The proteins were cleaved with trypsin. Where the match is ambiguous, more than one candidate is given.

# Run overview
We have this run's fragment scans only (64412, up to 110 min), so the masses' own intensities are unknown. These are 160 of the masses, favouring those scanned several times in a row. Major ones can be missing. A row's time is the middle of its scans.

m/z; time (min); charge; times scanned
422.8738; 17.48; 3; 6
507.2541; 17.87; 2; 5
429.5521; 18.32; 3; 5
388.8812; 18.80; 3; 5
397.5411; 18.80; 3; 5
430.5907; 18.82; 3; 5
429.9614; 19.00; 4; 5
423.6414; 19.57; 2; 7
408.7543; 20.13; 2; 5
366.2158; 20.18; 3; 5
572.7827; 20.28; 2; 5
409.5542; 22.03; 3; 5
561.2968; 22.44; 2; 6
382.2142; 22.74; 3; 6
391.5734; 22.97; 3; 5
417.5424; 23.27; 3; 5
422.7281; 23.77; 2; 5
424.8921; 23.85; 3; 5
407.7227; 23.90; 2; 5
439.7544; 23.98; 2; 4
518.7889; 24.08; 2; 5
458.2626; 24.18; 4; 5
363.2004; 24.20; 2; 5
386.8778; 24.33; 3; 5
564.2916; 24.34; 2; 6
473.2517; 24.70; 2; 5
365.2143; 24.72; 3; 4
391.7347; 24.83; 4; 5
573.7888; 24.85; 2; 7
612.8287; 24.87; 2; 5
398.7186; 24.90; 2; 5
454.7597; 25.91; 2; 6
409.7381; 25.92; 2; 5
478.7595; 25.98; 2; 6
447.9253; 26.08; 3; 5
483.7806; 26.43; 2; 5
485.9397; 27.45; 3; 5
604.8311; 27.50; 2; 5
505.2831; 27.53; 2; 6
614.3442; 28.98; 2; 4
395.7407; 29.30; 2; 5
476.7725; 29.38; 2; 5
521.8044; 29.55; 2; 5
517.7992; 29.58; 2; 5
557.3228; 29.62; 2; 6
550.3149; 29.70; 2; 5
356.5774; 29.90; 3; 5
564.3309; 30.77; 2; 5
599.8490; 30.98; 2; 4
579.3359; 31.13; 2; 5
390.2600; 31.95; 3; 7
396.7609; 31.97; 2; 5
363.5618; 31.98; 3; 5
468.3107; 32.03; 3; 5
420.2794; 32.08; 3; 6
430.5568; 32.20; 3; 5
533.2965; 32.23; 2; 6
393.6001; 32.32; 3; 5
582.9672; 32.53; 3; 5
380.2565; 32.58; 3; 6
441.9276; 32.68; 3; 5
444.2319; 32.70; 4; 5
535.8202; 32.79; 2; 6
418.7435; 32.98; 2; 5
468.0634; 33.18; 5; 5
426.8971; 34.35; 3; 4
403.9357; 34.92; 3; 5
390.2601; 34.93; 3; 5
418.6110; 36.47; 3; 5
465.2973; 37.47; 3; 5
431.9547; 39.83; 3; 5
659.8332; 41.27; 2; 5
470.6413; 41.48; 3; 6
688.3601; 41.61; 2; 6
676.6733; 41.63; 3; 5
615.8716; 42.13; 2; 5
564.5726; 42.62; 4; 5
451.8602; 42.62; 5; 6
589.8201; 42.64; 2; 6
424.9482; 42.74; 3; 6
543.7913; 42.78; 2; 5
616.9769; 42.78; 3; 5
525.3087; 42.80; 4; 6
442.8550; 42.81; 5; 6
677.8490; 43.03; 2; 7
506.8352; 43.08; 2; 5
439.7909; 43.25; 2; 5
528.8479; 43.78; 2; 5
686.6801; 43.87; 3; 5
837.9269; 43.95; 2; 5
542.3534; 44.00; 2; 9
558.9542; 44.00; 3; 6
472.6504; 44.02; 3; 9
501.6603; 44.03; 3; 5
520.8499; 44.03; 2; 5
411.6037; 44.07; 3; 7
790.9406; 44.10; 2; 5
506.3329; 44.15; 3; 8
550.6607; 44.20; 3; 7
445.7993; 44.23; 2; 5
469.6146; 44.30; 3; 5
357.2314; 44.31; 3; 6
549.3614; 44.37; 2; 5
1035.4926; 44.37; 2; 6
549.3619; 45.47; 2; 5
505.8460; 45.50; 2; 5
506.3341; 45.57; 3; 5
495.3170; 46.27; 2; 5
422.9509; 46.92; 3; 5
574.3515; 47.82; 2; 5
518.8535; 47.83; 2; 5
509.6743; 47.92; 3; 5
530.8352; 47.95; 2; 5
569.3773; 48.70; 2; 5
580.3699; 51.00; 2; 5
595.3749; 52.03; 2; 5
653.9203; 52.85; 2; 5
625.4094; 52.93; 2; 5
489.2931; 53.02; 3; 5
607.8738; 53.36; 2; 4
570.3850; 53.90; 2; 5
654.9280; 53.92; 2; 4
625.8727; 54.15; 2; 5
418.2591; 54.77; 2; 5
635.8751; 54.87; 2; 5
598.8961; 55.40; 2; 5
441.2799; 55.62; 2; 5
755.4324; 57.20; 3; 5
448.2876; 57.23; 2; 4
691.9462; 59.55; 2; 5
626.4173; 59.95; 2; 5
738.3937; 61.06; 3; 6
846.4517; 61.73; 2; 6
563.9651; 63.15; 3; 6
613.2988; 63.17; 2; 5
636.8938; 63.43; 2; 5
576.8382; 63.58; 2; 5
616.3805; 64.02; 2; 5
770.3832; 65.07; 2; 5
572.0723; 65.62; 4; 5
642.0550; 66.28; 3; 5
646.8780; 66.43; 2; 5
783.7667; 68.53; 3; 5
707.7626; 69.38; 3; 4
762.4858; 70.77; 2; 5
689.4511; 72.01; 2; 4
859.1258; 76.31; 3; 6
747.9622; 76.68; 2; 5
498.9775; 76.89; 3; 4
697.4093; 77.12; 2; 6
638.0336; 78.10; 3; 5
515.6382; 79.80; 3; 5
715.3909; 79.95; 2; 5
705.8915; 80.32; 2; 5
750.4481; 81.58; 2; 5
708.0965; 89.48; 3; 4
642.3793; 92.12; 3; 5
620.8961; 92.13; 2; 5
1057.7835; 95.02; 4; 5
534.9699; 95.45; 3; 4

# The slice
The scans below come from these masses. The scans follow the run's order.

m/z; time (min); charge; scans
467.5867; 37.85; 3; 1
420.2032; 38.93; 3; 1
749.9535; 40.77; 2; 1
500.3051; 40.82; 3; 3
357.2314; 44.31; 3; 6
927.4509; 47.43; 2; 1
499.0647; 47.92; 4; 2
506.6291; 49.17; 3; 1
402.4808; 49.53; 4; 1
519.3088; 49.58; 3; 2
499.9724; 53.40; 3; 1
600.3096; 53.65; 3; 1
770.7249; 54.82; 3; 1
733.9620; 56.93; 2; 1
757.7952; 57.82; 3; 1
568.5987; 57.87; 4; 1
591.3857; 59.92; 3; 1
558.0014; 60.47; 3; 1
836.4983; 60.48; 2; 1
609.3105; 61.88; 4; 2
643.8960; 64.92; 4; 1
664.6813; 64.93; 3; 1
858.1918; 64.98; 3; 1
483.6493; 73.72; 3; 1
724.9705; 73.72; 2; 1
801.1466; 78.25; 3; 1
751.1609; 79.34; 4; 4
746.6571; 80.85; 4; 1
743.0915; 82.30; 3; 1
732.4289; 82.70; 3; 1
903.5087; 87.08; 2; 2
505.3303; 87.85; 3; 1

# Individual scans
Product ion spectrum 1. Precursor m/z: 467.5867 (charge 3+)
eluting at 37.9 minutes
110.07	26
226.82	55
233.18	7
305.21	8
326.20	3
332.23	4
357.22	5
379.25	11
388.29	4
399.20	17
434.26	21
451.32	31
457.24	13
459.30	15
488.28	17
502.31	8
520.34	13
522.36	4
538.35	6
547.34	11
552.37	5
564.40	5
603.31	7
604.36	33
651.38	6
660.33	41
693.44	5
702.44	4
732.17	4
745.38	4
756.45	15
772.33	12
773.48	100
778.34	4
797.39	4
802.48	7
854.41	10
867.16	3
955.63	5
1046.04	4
Peaks accounted for:
110.07  imm H
305.21  intact tag
399.20  y7++
434.26  b1
457.24  b6++
488.28  y4
547.34  b2
603.31  y5
604.36  b3
660.33  y6
797.39  y7
854.41  y8
ID: [TMTpro]-EIGHGN[Deamidated]LAER
Conf.: very high

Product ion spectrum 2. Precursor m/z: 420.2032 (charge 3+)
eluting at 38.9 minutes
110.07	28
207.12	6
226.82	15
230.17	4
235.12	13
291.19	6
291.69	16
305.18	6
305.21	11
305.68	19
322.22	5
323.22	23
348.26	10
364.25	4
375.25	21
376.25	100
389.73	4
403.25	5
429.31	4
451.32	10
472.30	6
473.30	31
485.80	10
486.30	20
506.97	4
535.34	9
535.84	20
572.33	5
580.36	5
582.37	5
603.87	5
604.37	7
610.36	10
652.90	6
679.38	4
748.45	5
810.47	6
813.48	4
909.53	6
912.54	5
Peaks accounted for: none made
ID: not identified

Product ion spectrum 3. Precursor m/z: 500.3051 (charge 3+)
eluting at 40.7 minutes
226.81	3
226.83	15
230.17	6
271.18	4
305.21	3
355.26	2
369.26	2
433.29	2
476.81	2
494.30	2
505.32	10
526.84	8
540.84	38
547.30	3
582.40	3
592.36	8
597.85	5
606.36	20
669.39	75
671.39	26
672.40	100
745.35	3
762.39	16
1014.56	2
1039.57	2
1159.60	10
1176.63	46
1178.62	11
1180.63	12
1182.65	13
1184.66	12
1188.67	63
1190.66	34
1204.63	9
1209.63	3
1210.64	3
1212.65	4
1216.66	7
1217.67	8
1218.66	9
Peaks accounted for:
271.18  y2-NH3
305.21  intact tag
369.26  b1++
433.29  b3++
476.81  b4++
494.30  p-H2O+++
505.32  b5++
540.84  b6++
547.30  y5
606.36  b7++
762.39  y8
ID: [TMTpro]-K[TMTpro]GASGAMIR
Conf.: very high

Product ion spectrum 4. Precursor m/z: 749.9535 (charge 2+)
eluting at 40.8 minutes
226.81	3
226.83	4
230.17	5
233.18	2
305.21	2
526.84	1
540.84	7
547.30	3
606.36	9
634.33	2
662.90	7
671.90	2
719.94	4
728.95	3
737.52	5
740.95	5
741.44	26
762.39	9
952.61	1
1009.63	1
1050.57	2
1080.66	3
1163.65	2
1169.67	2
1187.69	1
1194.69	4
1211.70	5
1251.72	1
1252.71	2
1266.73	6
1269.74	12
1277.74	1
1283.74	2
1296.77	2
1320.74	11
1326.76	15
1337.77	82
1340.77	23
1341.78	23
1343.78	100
The same neutral mass as scan 3, in a different charge state and at about the same time. The peaks in common include that scan's b6++, b7++, y5 and y8.
Peaks accounted for:
305.21  intact tag
540.84  b6++
547.30  y5
606.36  b7++
634.33  y6
662.90  b8++
737.52  b1
740.95  p-H2O++
741.44  p-NH3++
762.39  y8
952.61  b4
1009.63  b5
1080.66  b6
1211.70  b7
ID: [TMTpro]-K[TMTpro]GASGAMIR
Conf.: very high

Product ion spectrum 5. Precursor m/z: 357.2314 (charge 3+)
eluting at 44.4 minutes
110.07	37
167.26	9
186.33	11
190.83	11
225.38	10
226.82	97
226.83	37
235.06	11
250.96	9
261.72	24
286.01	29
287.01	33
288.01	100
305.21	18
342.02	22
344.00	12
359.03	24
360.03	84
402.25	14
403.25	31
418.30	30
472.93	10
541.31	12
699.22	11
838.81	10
Peaks accounted for: none made
ID: no peptide assigned

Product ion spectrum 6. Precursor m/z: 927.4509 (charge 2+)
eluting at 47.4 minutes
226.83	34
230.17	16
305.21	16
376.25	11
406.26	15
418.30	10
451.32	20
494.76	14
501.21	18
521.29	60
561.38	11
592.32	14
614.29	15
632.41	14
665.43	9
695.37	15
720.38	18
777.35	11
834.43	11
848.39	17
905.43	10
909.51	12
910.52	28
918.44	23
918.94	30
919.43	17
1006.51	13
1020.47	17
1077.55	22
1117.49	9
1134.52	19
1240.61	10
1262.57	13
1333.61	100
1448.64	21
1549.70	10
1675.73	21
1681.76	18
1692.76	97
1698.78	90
Peaks accounted for:
305.21  intact tag
406.26  b1
501.21  y5
521.29  b2
592.32  b3
614.29  y6
720.38  b4
777.35  y7
834.43  b5
848.39  y8
918.44  p-H2O++
918.94  p-NH3++
919.43  y9
1006.51  b7
1020.47  y10
1077.55  b8
1117.49  y11-NH3
1134.52  y11
1240.61  b9
1262.57  y12
1333.61  y13
1448.64  y14
ID: [TMTpro]-TDAQNTAAYIGN[Ammonia-loss]GDR
Conf.: moderate

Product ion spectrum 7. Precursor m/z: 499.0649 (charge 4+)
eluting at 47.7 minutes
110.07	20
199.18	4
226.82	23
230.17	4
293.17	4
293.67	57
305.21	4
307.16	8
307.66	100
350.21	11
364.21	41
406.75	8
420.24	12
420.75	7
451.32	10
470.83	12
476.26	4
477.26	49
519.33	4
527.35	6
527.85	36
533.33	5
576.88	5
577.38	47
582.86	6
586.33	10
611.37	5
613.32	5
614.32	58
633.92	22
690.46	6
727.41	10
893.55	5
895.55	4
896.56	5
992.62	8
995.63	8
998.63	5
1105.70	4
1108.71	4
Peaks accounted for:
110.07  imm H
305.21  intact tag
307.66  b3++
364.21  b4++
420.24  b1
420.75  b5++
451.32  y1
470.83  y3++
477.26  b2
519.33  y4-NH3++
527.85  y4++
577.38  y5++
586.33  a3
614.32  b3
633.92  y6++
690.46  y7++
727.41  b4
ID: [TMTpro]-DGHLIVNGK[TMTpro]K[TMTpro]
Conf.: very high

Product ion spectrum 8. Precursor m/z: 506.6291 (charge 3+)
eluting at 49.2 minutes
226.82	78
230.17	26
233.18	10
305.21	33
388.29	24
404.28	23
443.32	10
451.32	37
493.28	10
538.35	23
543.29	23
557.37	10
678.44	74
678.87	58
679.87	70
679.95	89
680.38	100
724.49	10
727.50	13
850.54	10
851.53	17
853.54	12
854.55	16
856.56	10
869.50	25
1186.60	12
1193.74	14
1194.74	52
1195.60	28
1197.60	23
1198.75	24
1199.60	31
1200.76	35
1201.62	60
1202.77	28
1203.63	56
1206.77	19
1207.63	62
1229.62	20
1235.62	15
Peaks accounted for:
305.21  intact tag
451.32  y1
493.28  b2
538.35  y2
869.50  y5
ID: [TMTpro]-GMRPSFSK[TMTpro]
Conf.: high

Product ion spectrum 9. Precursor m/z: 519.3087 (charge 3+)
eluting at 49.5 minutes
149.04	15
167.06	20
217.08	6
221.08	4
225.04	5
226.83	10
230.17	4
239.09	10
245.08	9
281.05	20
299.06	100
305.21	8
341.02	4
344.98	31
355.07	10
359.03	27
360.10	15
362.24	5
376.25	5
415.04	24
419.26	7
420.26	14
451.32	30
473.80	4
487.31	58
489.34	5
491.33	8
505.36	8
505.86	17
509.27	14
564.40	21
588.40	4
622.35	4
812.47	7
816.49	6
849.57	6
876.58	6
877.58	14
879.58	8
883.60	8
Peaks accounted for:
305.21  intact tag
362.24  b1
451.32  y1
509.27  b2
564.40  y2
622.35  b3
ID: [TMTpro]-GM[Oxidation]LNQQLK[TMTpro]
Conf.: high

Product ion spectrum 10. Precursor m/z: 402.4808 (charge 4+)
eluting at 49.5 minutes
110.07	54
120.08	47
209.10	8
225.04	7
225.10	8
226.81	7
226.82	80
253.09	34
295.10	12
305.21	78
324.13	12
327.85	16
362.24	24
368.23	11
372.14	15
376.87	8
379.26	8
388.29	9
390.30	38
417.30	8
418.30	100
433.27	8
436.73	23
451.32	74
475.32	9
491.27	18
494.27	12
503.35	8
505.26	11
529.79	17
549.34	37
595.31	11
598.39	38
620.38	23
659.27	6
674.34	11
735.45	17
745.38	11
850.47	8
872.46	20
Peaks accounted for:
110.07  imm H
120.08  imm F
209.10  internal AH
225.10  internal HD-CO
253.09  internal HD
305.21  intact tag
324.13  internal AHD
368.23  y3++
390.30  a1
418.30  b1
436.73  b5++
451.32  y1
494.27  y5++
505.26  b6++
529.79  y6++
549.34  b2
595.31  y7++
598.39  y2
620.38  b3
735.45  y3
850.47  y4
872.46  b5
ID: [TMTpro]-LMAHDHFK[TMTpro]
Conf.: very high

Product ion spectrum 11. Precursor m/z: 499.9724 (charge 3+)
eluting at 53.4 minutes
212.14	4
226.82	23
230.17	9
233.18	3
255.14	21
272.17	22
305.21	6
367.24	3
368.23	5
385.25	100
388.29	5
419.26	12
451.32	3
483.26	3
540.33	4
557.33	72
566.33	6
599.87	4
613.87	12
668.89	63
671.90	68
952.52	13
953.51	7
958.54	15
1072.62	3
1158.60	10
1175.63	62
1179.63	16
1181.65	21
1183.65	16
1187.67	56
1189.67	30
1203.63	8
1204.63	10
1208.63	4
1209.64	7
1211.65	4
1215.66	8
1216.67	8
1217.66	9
Peaks accounted for:
255.14  y2-NH3
272.17  y2
305.21  intact tag
367.24  y3-H2O
368.23  y3-NH3
385.25  y3
419.26  b1
483.26  y4-NH3
540.33  y6++
557.33  b4++
566.33  b2
613.87  b5++
ID: [TMTpro]-NFK[TMTpro]DLPR
Conf.: moderate

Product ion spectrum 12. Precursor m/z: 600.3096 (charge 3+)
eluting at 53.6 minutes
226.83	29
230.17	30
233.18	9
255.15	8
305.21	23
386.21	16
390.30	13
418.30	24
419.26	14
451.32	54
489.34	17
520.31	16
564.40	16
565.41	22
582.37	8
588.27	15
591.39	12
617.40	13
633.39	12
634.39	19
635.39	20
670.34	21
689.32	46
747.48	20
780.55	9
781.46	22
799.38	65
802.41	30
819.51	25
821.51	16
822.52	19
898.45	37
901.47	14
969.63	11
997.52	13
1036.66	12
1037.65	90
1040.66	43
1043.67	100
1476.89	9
Peaks accounted for:
255.15  y2-NH3
305.21  intact tag
386.21  y3
588.27  y5
670.34  b3
689.32  y6
799.38  b4
802.41  y7
898.45  b5
901.47  y8
997.52  b6
ID: [TMTpro]-YSDEVVITSDNPR
Conf.: very high

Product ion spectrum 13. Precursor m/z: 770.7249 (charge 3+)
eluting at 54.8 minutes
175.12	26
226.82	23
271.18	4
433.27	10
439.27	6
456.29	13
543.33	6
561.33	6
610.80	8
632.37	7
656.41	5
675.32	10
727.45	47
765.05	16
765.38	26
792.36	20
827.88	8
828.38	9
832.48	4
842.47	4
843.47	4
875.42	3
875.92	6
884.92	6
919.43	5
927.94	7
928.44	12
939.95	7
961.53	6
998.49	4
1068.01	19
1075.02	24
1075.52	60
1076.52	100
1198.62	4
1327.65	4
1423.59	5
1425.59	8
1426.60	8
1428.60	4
Peaks accounted for:
175.12  y1
271.18  y2-NH3
433.27  b1
439.27  y4-NH3
456.29  y4
543.33  y5
561.33  b2
632.37  b3
656.41  y6
675.32  y12++
727.45  y7
765.05  p-NH3+++
765.38  p-NH3+++ 13C
832.48  b5
842.47  y8
843.47  y8 13C
875.42  y16++
875.92  y16++ 13C
961.53  b6
1198.62  y11
ID: [TMTpro]-QQASLEEQNNDALSPAIR, carrying a sodium ion in place of a proton (+21.982 Da) at an undetermined site
Conf.: high

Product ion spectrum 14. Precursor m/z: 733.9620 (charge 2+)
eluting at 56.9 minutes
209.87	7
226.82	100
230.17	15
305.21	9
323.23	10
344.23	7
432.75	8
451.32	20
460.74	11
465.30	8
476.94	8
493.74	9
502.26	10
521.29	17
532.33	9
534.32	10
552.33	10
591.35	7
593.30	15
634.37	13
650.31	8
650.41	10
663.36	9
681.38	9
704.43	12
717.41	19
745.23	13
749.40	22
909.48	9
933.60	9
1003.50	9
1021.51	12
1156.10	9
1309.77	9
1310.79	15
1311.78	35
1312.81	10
Peaks accounted for:
305.21  intact tag
451.32  y1
534.32  b2
591.35  b3
650.41  y3
704.43  b4
933.60  y6
ID: [TMTpro]-TQGLLAQK[TMTpro]
Conf.: high

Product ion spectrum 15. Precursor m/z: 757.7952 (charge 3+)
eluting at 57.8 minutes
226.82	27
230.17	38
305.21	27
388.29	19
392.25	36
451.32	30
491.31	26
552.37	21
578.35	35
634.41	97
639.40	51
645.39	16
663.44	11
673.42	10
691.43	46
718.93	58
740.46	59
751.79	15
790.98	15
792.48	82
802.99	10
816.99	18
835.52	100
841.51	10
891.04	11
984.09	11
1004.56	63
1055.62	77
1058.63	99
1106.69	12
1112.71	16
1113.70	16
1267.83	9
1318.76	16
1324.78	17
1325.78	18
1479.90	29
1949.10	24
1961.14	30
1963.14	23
Peaks accounted for:
305.21  intact tag
392.25  b1
451.32  y1
491.31  b2
552.37  y2
578.35  b3
634.41  y6++
639.40  y3
645.39  internal PDK[TMTpro]
663.44  a4
673.42  b4-H2O
691.43  b4
718.93  b8++
740.46  y8++
751.79  p-H2O+++
790.98  y9++
792.48  b5
816.99  b10++
835.52  y5
841.51  internal PDK[TMTpro]PV
891.04  y11++
1004.56  b7
1267.83  y6
1479.90  y8
ID: [TMTpro]-SVSLTPDK[TMTpro]PVSTK[TMTpro]
Conf.: very high

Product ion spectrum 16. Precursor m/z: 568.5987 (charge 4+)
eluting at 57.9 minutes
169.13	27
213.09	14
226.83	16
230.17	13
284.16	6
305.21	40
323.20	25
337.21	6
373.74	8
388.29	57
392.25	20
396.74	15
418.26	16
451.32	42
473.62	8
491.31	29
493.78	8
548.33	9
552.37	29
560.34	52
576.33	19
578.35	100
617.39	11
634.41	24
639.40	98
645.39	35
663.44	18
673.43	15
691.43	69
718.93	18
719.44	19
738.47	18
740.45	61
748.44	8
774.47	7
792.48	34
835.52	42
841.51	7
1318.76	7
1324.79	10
The same neutral mass as scan 15, at another charge and at about the same time. Recurring here: that scan's b5, b8++, y1, y2, y3, y5, y6++ and y8++.
Peaks accounted for:
213.09  internal PD
284.16  internal PVS
305.21  intact tag
392.25  b1
418.26  y5++
451.32  y1
491.31  b2
548.33  internal DK[TMTpro]
552.37  y2
560.34  b3-H2O
578.35  b3
634.41  y6++
639.40  y3
645.39  internal PDK[TMTpro]
663.44  a4
691.43  b4
718.93  b8++
719.44  b8++ 13C
738.47  y4
740.45  y8++
774.47  b5-H2O
792.48  b5
835.52  y5
841.51  internal PDK[TMTpro]PV
ID: [TMTpro]-SVSLTPDK[TMTpro]PVSTK[TMTpro]
Conf.: very high

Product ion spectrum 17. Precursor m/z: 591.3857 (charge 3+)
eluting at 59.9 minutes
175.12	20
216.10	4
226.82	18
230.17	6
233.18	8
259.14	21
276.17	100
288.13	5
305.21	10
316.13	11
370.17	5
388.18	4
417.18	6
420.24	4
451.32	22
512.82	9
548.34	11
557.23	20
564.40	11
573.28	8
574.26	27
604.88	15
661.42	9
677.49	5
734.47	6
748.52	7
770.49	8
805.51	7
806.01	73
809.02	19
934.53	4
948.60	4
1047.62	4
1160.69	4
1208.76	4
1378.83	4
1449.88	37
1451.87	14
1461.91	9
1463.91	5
Peaks accounted for:
305.21  intact tag
451.32  y1
512.82  b4++
548.34  b5++
564.40  y2
604.88  b6++
661.42  b7++
677.49  y3
748.52  y4
1208.76  b6
ID: [TMTpro]-K[TMTpro]EASAILK[TMTpro]
Conf.: high

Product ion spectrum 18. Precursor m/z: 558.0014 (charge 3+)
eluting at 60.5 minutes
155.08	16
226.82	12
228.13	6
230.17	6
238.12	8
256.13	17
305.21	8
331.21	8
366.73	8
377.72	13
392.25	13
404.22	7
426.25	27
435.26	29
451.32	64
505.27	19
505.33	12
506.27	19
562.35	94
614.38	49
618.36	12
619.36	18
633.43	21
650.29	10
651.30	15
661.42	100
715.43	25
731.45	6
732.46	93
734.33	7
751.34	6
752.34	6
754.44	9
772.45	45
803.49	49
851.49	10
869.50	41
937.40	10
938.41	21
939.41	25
Peaks accounted for:
155.08  internal PG
228.13  internal GVA
238.12  internal PGT-H2O
256.13  internal PGT
305.21  intact tag
377.72  y4-H2O++
392.25  b1
426.25  y5-H2O++
435.26  y5++
451.32  y1
505.33  b2
562.35  b3
614.38  y2
633.43  a4
661.42  b4
715.43  y3
732.46  b5
754.44  y4-H2O
772.45  y4
803.49  b6
851.49  y5-H2O
869.50  y5
ID: [TMTpro]-SLGVAAPGTYK[TMTpro]
Conf.: very high

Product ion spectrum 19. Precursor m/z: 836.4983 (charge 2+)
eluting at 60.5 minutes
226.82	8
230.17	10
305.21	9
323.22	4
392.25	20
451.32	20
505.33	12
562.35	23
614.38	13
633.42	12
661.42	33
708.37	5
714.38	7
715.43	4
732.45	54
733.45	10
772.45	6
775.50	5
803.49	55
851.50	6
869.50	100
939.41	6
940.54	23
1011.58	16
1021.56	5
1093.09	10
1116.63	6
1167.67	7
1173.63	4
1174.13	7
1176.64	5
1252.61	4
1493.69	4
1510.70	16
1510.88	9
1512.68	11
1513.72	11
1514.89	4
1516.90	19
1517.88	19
Same neutral mass as scan 18, at another charge and at about the same time. The peaks in common include that scan's b4, b5, b6, y1, y2, y3, y4 and y5.
Peaks accounted for:
305.21  intact tag
392.25  b1
451.32  y1
505.33  b2
562.35  b3
614.38  y2
633.42  a4
661.42  b4
715.43  y3
732.45  b5
772.45  y4
775.50  a6
803.49  b6
851.50  y5-H2O
869.50  y5
940.54  y6
1011.58  y7
1167.67  y9
ID: [TMTpro]-SLGVAAPGTYK[TMTpro]
Conf.: very high

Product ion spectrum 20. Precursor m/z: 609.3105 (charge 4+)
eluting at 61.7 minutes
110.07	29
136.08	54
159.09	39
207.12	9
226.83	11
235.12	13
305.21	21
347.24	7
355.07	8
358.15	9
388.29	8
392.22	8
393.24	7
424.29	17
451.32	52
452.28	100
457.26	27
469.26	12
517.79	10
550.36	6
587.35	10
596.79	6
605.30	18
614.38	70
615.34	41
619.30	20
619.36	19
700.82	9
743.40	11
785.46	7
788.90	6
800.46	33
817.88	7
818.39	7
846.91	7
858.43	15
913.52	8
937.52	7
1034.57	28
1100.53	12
Peaks accounted for:
110.07  imm H
136.08  imm Y
159.09  imm W
207.12  internal PH-CO
235.12  internal PH
305.21  intact tag
358.15  internal GHY
392.22  y3-NH3++
424.29  a1
451.32  y1
452.28  b1
469.26  y4++
517.79  y5++
587.35  a2
614.38  y2
615.34  b2
619.30  b8++
700.82  b9++
743.40  b3
788.90  y10++
800.46  y3
817.88  b11++
818.39  b11++ 13C
858.43  b4
937.52  y4
1034.57  y5
1100.53  b7
ID: [TMTpro]-FYQDGQGHYPHWYK[TMTpro]
Conf.: very high

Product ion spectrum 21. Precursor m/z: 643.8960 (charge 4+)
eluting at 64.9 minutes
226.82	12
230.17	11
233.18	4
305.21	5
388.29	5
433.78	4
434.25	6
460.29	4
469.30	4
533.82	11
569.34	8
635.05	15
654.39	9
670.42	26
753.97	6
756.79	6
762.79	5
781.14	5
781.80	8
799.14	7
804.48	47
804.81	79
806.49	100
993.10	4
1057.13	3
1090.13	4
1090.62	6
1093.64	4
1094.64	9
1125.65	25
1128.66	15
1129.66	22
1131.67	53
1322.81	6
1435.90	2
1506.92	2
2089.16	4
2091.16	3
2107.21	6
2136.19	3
Peaks accounted for:
305.21  intact tag
433.78  b2++
434.25  b1
460.29  y4
469.30  b3++
533.82  b4++
569.34  b5++
635.05  b9+++
654.39  b7++
670.42  y6
753.97  y11++
1322.81  y9
1435.90  y10
1506.92  y11
ID: [TMTpro]-EK[TMTpro]AEALGYK[TMTpro]PLATIR
Conf.: very high

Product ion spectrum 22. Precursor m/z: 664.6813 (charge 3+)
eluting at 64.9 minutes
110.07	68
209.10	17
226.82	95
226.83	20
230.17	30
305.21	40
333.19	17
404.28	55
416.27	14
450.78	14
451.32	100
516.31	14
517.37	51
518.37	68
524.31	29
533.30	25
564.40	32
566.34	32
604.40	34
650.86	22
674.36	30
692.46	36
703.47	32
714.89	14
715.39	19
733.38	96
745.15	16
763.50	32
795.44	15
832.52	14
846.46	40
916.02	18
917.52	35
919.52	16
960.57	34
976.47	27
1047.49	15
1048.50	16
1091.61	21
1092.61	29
Peaks accounted for:
305.21  intact tag
333.19  y3
533.30  b2
733.38  b4
846.46  b5
976.47  y9
1047.49  y10
1048.50  y10 13C
ID: [TMTpro]-NNAELVAAEQSLDSAR
Conf.: high
Probable second peptide in the scan: [TMTpro]-VISVQEMHAQIK[TMTpro] (3+), giving y1 451.32, b2 517.37, y2 564.40, b3 604.40, y3 692.46, b4 703.47, y4 763.50, b6 960.57, b7 1091.61

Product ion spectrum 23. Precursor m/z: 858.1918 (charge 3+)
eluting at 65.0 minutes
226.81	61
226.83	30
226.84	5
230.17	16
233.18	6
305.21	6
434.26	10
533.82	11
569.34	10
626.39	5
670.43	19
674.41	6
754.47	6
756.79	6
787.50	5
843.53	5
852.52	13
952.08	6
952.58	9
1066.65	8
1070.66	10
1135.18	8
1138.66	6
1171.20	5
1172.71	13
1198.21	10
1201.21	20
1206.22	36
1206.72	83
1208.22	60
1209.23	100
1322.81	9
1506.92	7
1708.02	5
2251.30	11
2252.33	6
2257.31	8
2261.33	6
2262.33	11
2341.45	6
Same neutral mass as scan 21, in a different charge state and at about the same time. The peaks in common include scan 21's b1, b4++, b5++, y6, y9 and y11.
Peaks accounted for:
305.21  intact tag
434.26  b1
533.82  b4++
569.34  b5++
670.43  y6
852.52  p-NH3+++
952.08  b9++
952.58  b9++ 13C
1066.65  b4
1322.81  y9
1506.92  y11
ID: [TMTpro]-EK[TMTpro]AEALGYK[TMTpro]PLATIR
Conf.: high

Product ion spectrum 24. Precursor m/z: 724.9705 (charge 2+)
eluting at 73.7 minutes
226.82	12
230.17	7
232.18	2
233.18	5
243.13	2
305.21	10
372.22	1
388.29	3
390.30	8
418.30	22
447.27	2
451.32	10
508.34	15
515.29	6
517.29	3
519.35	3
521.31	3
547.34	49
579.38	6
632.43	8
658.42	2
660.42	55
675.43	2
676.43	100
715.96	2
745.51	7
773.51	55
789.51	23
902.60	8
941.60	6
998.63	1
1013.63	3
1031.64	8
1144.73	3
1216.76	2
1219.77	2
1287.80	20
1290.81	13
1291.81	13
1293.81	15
Peaks accounted for:
243.13  internal EI
305.21  intact tag
390.30  a1
418.30  b1
451.32  y1
508.34  y2
519.35  a2
547.34  b2
579.38  y3
632.43  a3
658.42  y4-H2O
660.42  b3
676.43  y4
715.96  p-H2O++
745.51  a4
773.51  b4
789.51  y5
902.60  y6
941.60  b6
998.63  b7
1013.63  y7-H2O
1031.64  y7
ID: [TMTpro]-LEILPAGK[TMTpro]
Conf.: very high

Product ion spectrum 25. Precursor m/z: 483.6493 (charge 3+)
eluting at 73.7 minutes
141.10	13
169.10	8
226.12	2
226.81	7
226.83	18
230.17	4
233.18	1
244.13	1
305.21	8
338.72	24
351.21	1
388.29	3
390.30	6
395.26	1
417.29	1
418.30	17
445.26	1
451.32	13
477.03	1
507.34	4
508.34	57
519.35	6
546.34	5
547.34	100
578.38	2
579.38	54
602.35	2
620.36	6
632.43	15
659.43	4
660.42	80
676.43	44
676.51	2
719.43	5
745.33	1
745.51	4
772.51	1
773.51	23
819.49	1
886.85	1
The same neutral mass as scan 24, in a different charge state and at about the same time. Recurring here: scan 24's b1, b2, b3, b4, y1, y2, y3 and y4.
Peaks accounted for:
141.10  internal PA-CO
169.10  internal PA
226.12  internal PAG
305.21  intact tag
338.72  y4++
390.30  a1
395.26  y5++
418.30  b1
451.32  y1
508.34  y2
519.35  a2
547.34  b2
579.38  y3
632.43  a3
660.42  b3
676.43  y4
745.51  a4
773.51  b4
ID: [TMTpro]-LEILPAGK[TMTpro]
Conf.: very high

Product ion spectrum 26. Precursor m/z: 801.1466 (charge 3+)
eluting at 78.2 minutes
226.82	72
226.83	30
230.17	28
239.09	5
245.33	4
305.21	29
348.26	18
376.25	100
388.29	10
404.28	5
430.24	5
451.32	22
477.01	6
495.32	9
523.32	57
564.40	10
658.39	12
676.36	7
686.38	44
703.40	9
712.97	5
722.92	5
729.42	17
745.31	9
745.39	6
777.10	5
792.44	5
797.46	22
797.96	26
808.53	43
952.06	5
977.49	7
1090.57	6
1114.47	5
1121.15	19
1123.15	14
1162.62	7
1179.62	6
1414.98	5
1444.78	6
Peaks accounted for:
305.21  intact tag
451.32  y1
564.40  y2
676.36  b4
712.97  y7++
797.46  b10++
797.96  b10++ 13C
808.53  y4
977.49  b7
1090.57  b8
ID: [TMTpro]-GEANVSDLAK[TMTpro]PFLK[TMTpro]
Conf.: high

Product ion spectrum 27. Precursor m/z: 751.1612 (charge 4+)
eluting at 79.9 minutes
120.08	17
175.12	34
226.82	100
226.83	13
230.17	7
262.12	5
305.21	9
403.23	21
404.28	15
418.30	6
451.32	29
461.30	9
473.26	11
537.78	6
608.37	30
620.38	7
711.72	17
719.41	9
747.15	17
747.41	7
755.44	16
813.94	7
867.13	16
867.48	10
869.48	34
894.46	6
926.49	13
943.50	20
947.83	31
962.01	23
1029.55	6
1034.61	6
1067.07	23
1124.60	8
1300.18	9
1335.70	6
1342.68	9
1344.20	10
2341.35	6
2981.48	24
Peaks accounted for:
120.08  imm F
175.12  y1
262.12  internal FN
305.21  intact tag
403.23  y3
404.28  b1
461.30  b2
473.26  y8++
537.78  y9++
608.37  b3
711.72  y16+++
755.44  b4
867.13  b18+++
869.48  b5
926.49  y13++
962.01  y14++
1067.07  y16++
ID: [TMTpro]-VGFFNPIASEK[TMTpro]EEGTRLDLDR
Conf.: very high

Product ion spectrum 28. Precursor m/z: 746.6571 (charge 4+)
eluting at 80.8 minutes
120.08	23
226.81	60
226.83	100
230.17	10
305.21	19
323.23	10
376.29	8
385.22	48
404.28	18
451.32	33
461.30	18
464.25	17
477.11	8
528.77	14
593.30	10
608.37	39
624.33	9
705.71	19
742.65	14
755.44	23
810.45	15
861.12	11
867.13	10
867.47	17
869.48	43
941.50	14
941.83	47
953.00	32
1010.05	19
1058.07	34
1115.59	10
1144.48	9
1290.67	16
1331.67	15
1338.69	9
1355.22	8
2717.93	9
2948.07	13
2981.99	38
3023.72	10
Relative to scan 27, this peptide measures about 18.02 Da lighter. Shared peaks include scan 27's b1, b2, b3, b4, b5 and b18+++. Moved by the same mass, divided by the ion's charge: scan 27's y3 to 385.22, y8++ to 464.25, y9++ to 528.77, y14++ to 953.00, y16++ to 1058.07.
Peaks accounted for:
120.08  imm F
305.21  intact tag
376.29  a1
385.22  y3
404.28  b1
461.30  b2
464.25  y8++
528.77  y9++
593.30  y10++
608.37  b3
705.71  y16+++
755.44  b4
867.13  b18+++
867.47  b18+++ 13C
869.48  b5
953.00  y14++
1058.07  y16++
1290.67  y20++
ID: [TMTpro]-VGFFNPIASEK[TMTpro]EEGTRLDLD[Dehydrated]R
Conf.: high

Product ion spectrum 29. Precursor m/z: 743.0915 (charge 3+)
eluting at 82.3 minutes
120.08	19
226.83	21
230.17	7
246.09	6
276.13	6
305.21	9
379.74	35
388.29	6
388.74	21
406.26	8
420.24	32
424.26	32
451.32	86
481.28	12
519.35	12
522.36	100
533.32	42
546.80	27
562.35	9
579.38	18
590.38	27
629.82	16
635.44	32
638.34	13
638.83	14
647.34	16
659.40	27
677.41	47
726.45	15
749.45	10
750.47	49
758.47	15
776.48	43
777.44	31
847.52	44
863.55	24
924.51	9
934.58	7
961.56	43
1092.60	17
Peaks accounted for:
246.09  internal NM
305.21  intact tag
406.26  b1
451.32  y1
519.35  b2
522.36  y2
590.38  b3
635.44  y3
659.40  b4-H2O
677.41  b4
750.47  y4
758.47  b5-H2O
776.48  b5
847.52  b6
863.55  y5
934.58  y6
961.56  b7
1092.60  b8
ID: [TMTpro]-TLASVANMNSALDIAK[TMTpro]
Conf.: very high

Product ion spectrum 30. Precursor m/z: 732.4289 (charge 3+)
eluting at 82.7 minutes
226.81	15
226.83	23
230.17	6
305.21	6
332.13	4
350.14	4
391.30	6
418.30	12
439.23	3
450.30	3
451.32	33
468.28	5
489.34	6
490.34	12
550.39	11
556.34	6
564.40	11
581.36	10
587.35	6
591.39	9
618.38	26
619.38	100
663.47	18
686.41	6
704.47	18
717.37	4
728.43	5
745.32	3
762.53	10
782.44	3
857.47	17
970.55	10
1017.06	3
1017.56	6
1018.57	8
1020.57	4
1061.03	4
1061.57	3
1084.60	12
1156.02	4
Peaks accounted for:
305.21  intact tag
350.14  internal PDH
450.30  y5++
451.32  y1
468.28  b1
550.39  y2
556.34  y7++
581.36  b2
663.47  y3
717.37  b9++
728.43  b3
762.53  y4
857.47  b4
970.55  b5
1084.60  b6
ID: [TMTpro]-YIFELNPDHVLVK[TMTpro]
Conf.: very high

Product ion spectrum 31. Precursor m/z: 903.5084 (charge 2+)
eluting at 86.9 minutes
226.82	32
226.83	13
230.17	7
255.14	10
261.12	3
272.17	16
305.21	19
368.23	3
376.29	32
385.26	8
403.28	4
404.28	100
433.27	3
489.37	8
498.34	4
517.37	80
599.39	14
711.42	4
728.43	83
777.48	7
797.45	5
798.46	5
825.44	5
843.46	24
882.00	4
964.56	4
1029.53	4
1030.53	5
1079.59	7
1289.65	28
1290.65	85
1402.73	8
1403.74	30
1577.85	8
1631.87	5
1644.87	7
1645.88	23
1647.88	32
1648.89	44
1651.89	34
Peaks accounted for:
255.14  y2-NH3
261.12  internal PY
272.17  y2
305.21  intact tag
368.23  y3-NH3
376.29  a1
385.26  y3
404.28  b1
489.37  a2
498.34  y4
517.37  b2
599.39  y5
728.43  y6
777.48  b4
825.44  y7-H2O
843.46  y7
1029.53  y8
1030.53  y8 13C
1289.65  y10
1402.73  y11
ID: [TMTpro]-VIPYWN[Deamidated]ETILPR
Conf.: very high

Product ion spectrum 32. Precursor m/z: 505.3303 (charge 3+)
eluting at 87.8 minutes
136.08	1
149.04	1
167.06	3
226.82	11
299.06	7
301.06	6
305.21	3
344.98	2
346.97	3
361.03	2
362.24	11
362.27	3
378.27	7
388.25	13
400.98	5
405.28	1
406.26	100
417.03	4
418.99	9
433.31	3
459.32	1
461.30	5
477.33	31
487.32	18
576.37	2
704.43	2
Peaks accounted for: none made
ID: none found

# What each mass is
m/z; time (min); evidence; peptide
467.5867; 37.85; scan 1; [TMTpro]-EIGHGN[Deamidated]LAER
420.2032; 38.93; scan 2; unassigned
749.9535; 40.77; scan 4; [TMTpro]-K[TMTpro]GASGAMIR
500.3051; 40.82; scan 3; [TMTpro]-K[TMTpro]GASGAMIR
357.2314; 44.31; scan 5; unassigned
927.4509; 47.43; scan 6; [TMTpro]-TDAQNTAAYIGN[Ammonia-loss]GDR (uncertain)
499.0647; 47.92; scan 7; [TMTpro]-DGHLIVNGK[TMTpro]K[TMTpro]
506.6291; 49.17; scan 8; [TMTpro]-GMRPSFSK[TMTpro]
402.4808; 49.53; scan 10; [TMTpro]-LMAHDHFK[TMTpro]
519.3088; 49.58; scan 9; [TMTpro]-GM[Oxidation]LNQQLK[TMTpro]
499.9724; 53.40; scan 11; [TMTpro]-NFK[TMTpro]DLPR (uncertain)
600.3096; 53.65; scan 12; [TMTpro]-YSDEVVITSDNPR
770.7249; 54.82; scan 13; [TMTpro]-QQASLEEQNNDALSPAIR with a sodium ion in place of a proton (+21.982 Da) (unlocalised)
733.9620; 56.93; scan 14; [TMTpro]-TQGLLAQK[TMTpro]
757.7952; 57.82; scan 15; [TMTpro]-SVSLTPDK[TMTpro]PVSTK[TMTpro]
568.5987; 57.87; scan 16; [TMTpro]-SVSLTPDK[TMTpro]PVSTK[TMTpro]
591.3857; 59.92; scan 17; [TMTpro]-K[TMTpro]EASAILK[TMTpro]
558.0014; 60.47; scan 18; [TMTpro]-SLGVAAPGTYK[TMTpro]
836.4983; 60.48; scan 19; [TMTpro]-SLGVAAPGTYK[TMTpro]
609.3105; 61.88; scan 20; [TMTpro]-FYQDGQGHYPHWYK[TMTpro]
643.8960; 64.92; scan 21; [TMTpro]-EK[TMTpro]AEALGYK[TMTpro]PLATIR
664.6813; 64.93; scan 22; [TMTpro]-NNAELVAAEQSLDSAR
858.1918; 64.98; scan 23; [TMTpro]-EK[TMTpro]AEALGYK[TMTpro]PLATIR
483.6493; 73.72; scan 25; [TMTpro]-LEILPAGK[TMTpro]
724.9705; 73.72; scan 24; [TMTpro]-LEILPAGK[TMTpro]
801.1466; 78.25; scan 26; [TMTpro]-GEANVSDLAK[TMTpro]PFLK[TMTpro]
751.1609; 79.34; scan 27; [TMTpro]-VGFFNPIASEK[TMTpro]EEGTRLDLDR
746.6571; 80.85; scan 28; [TMTpro]-VGFFNPIASEK[TMTpro]EEGTRLDLD[Dehydrated]R
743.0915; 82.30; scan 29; [TMTpro]-TLASVANMNSALDIAK[TMTpro]
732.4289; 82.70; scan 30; [TMTpro]-YIFELNPDHVLVK[TMTpro]
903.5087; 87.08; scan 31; [TMTpro]-VIPYWN[Deamidated]ETILPR
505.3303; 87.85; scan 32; unassigned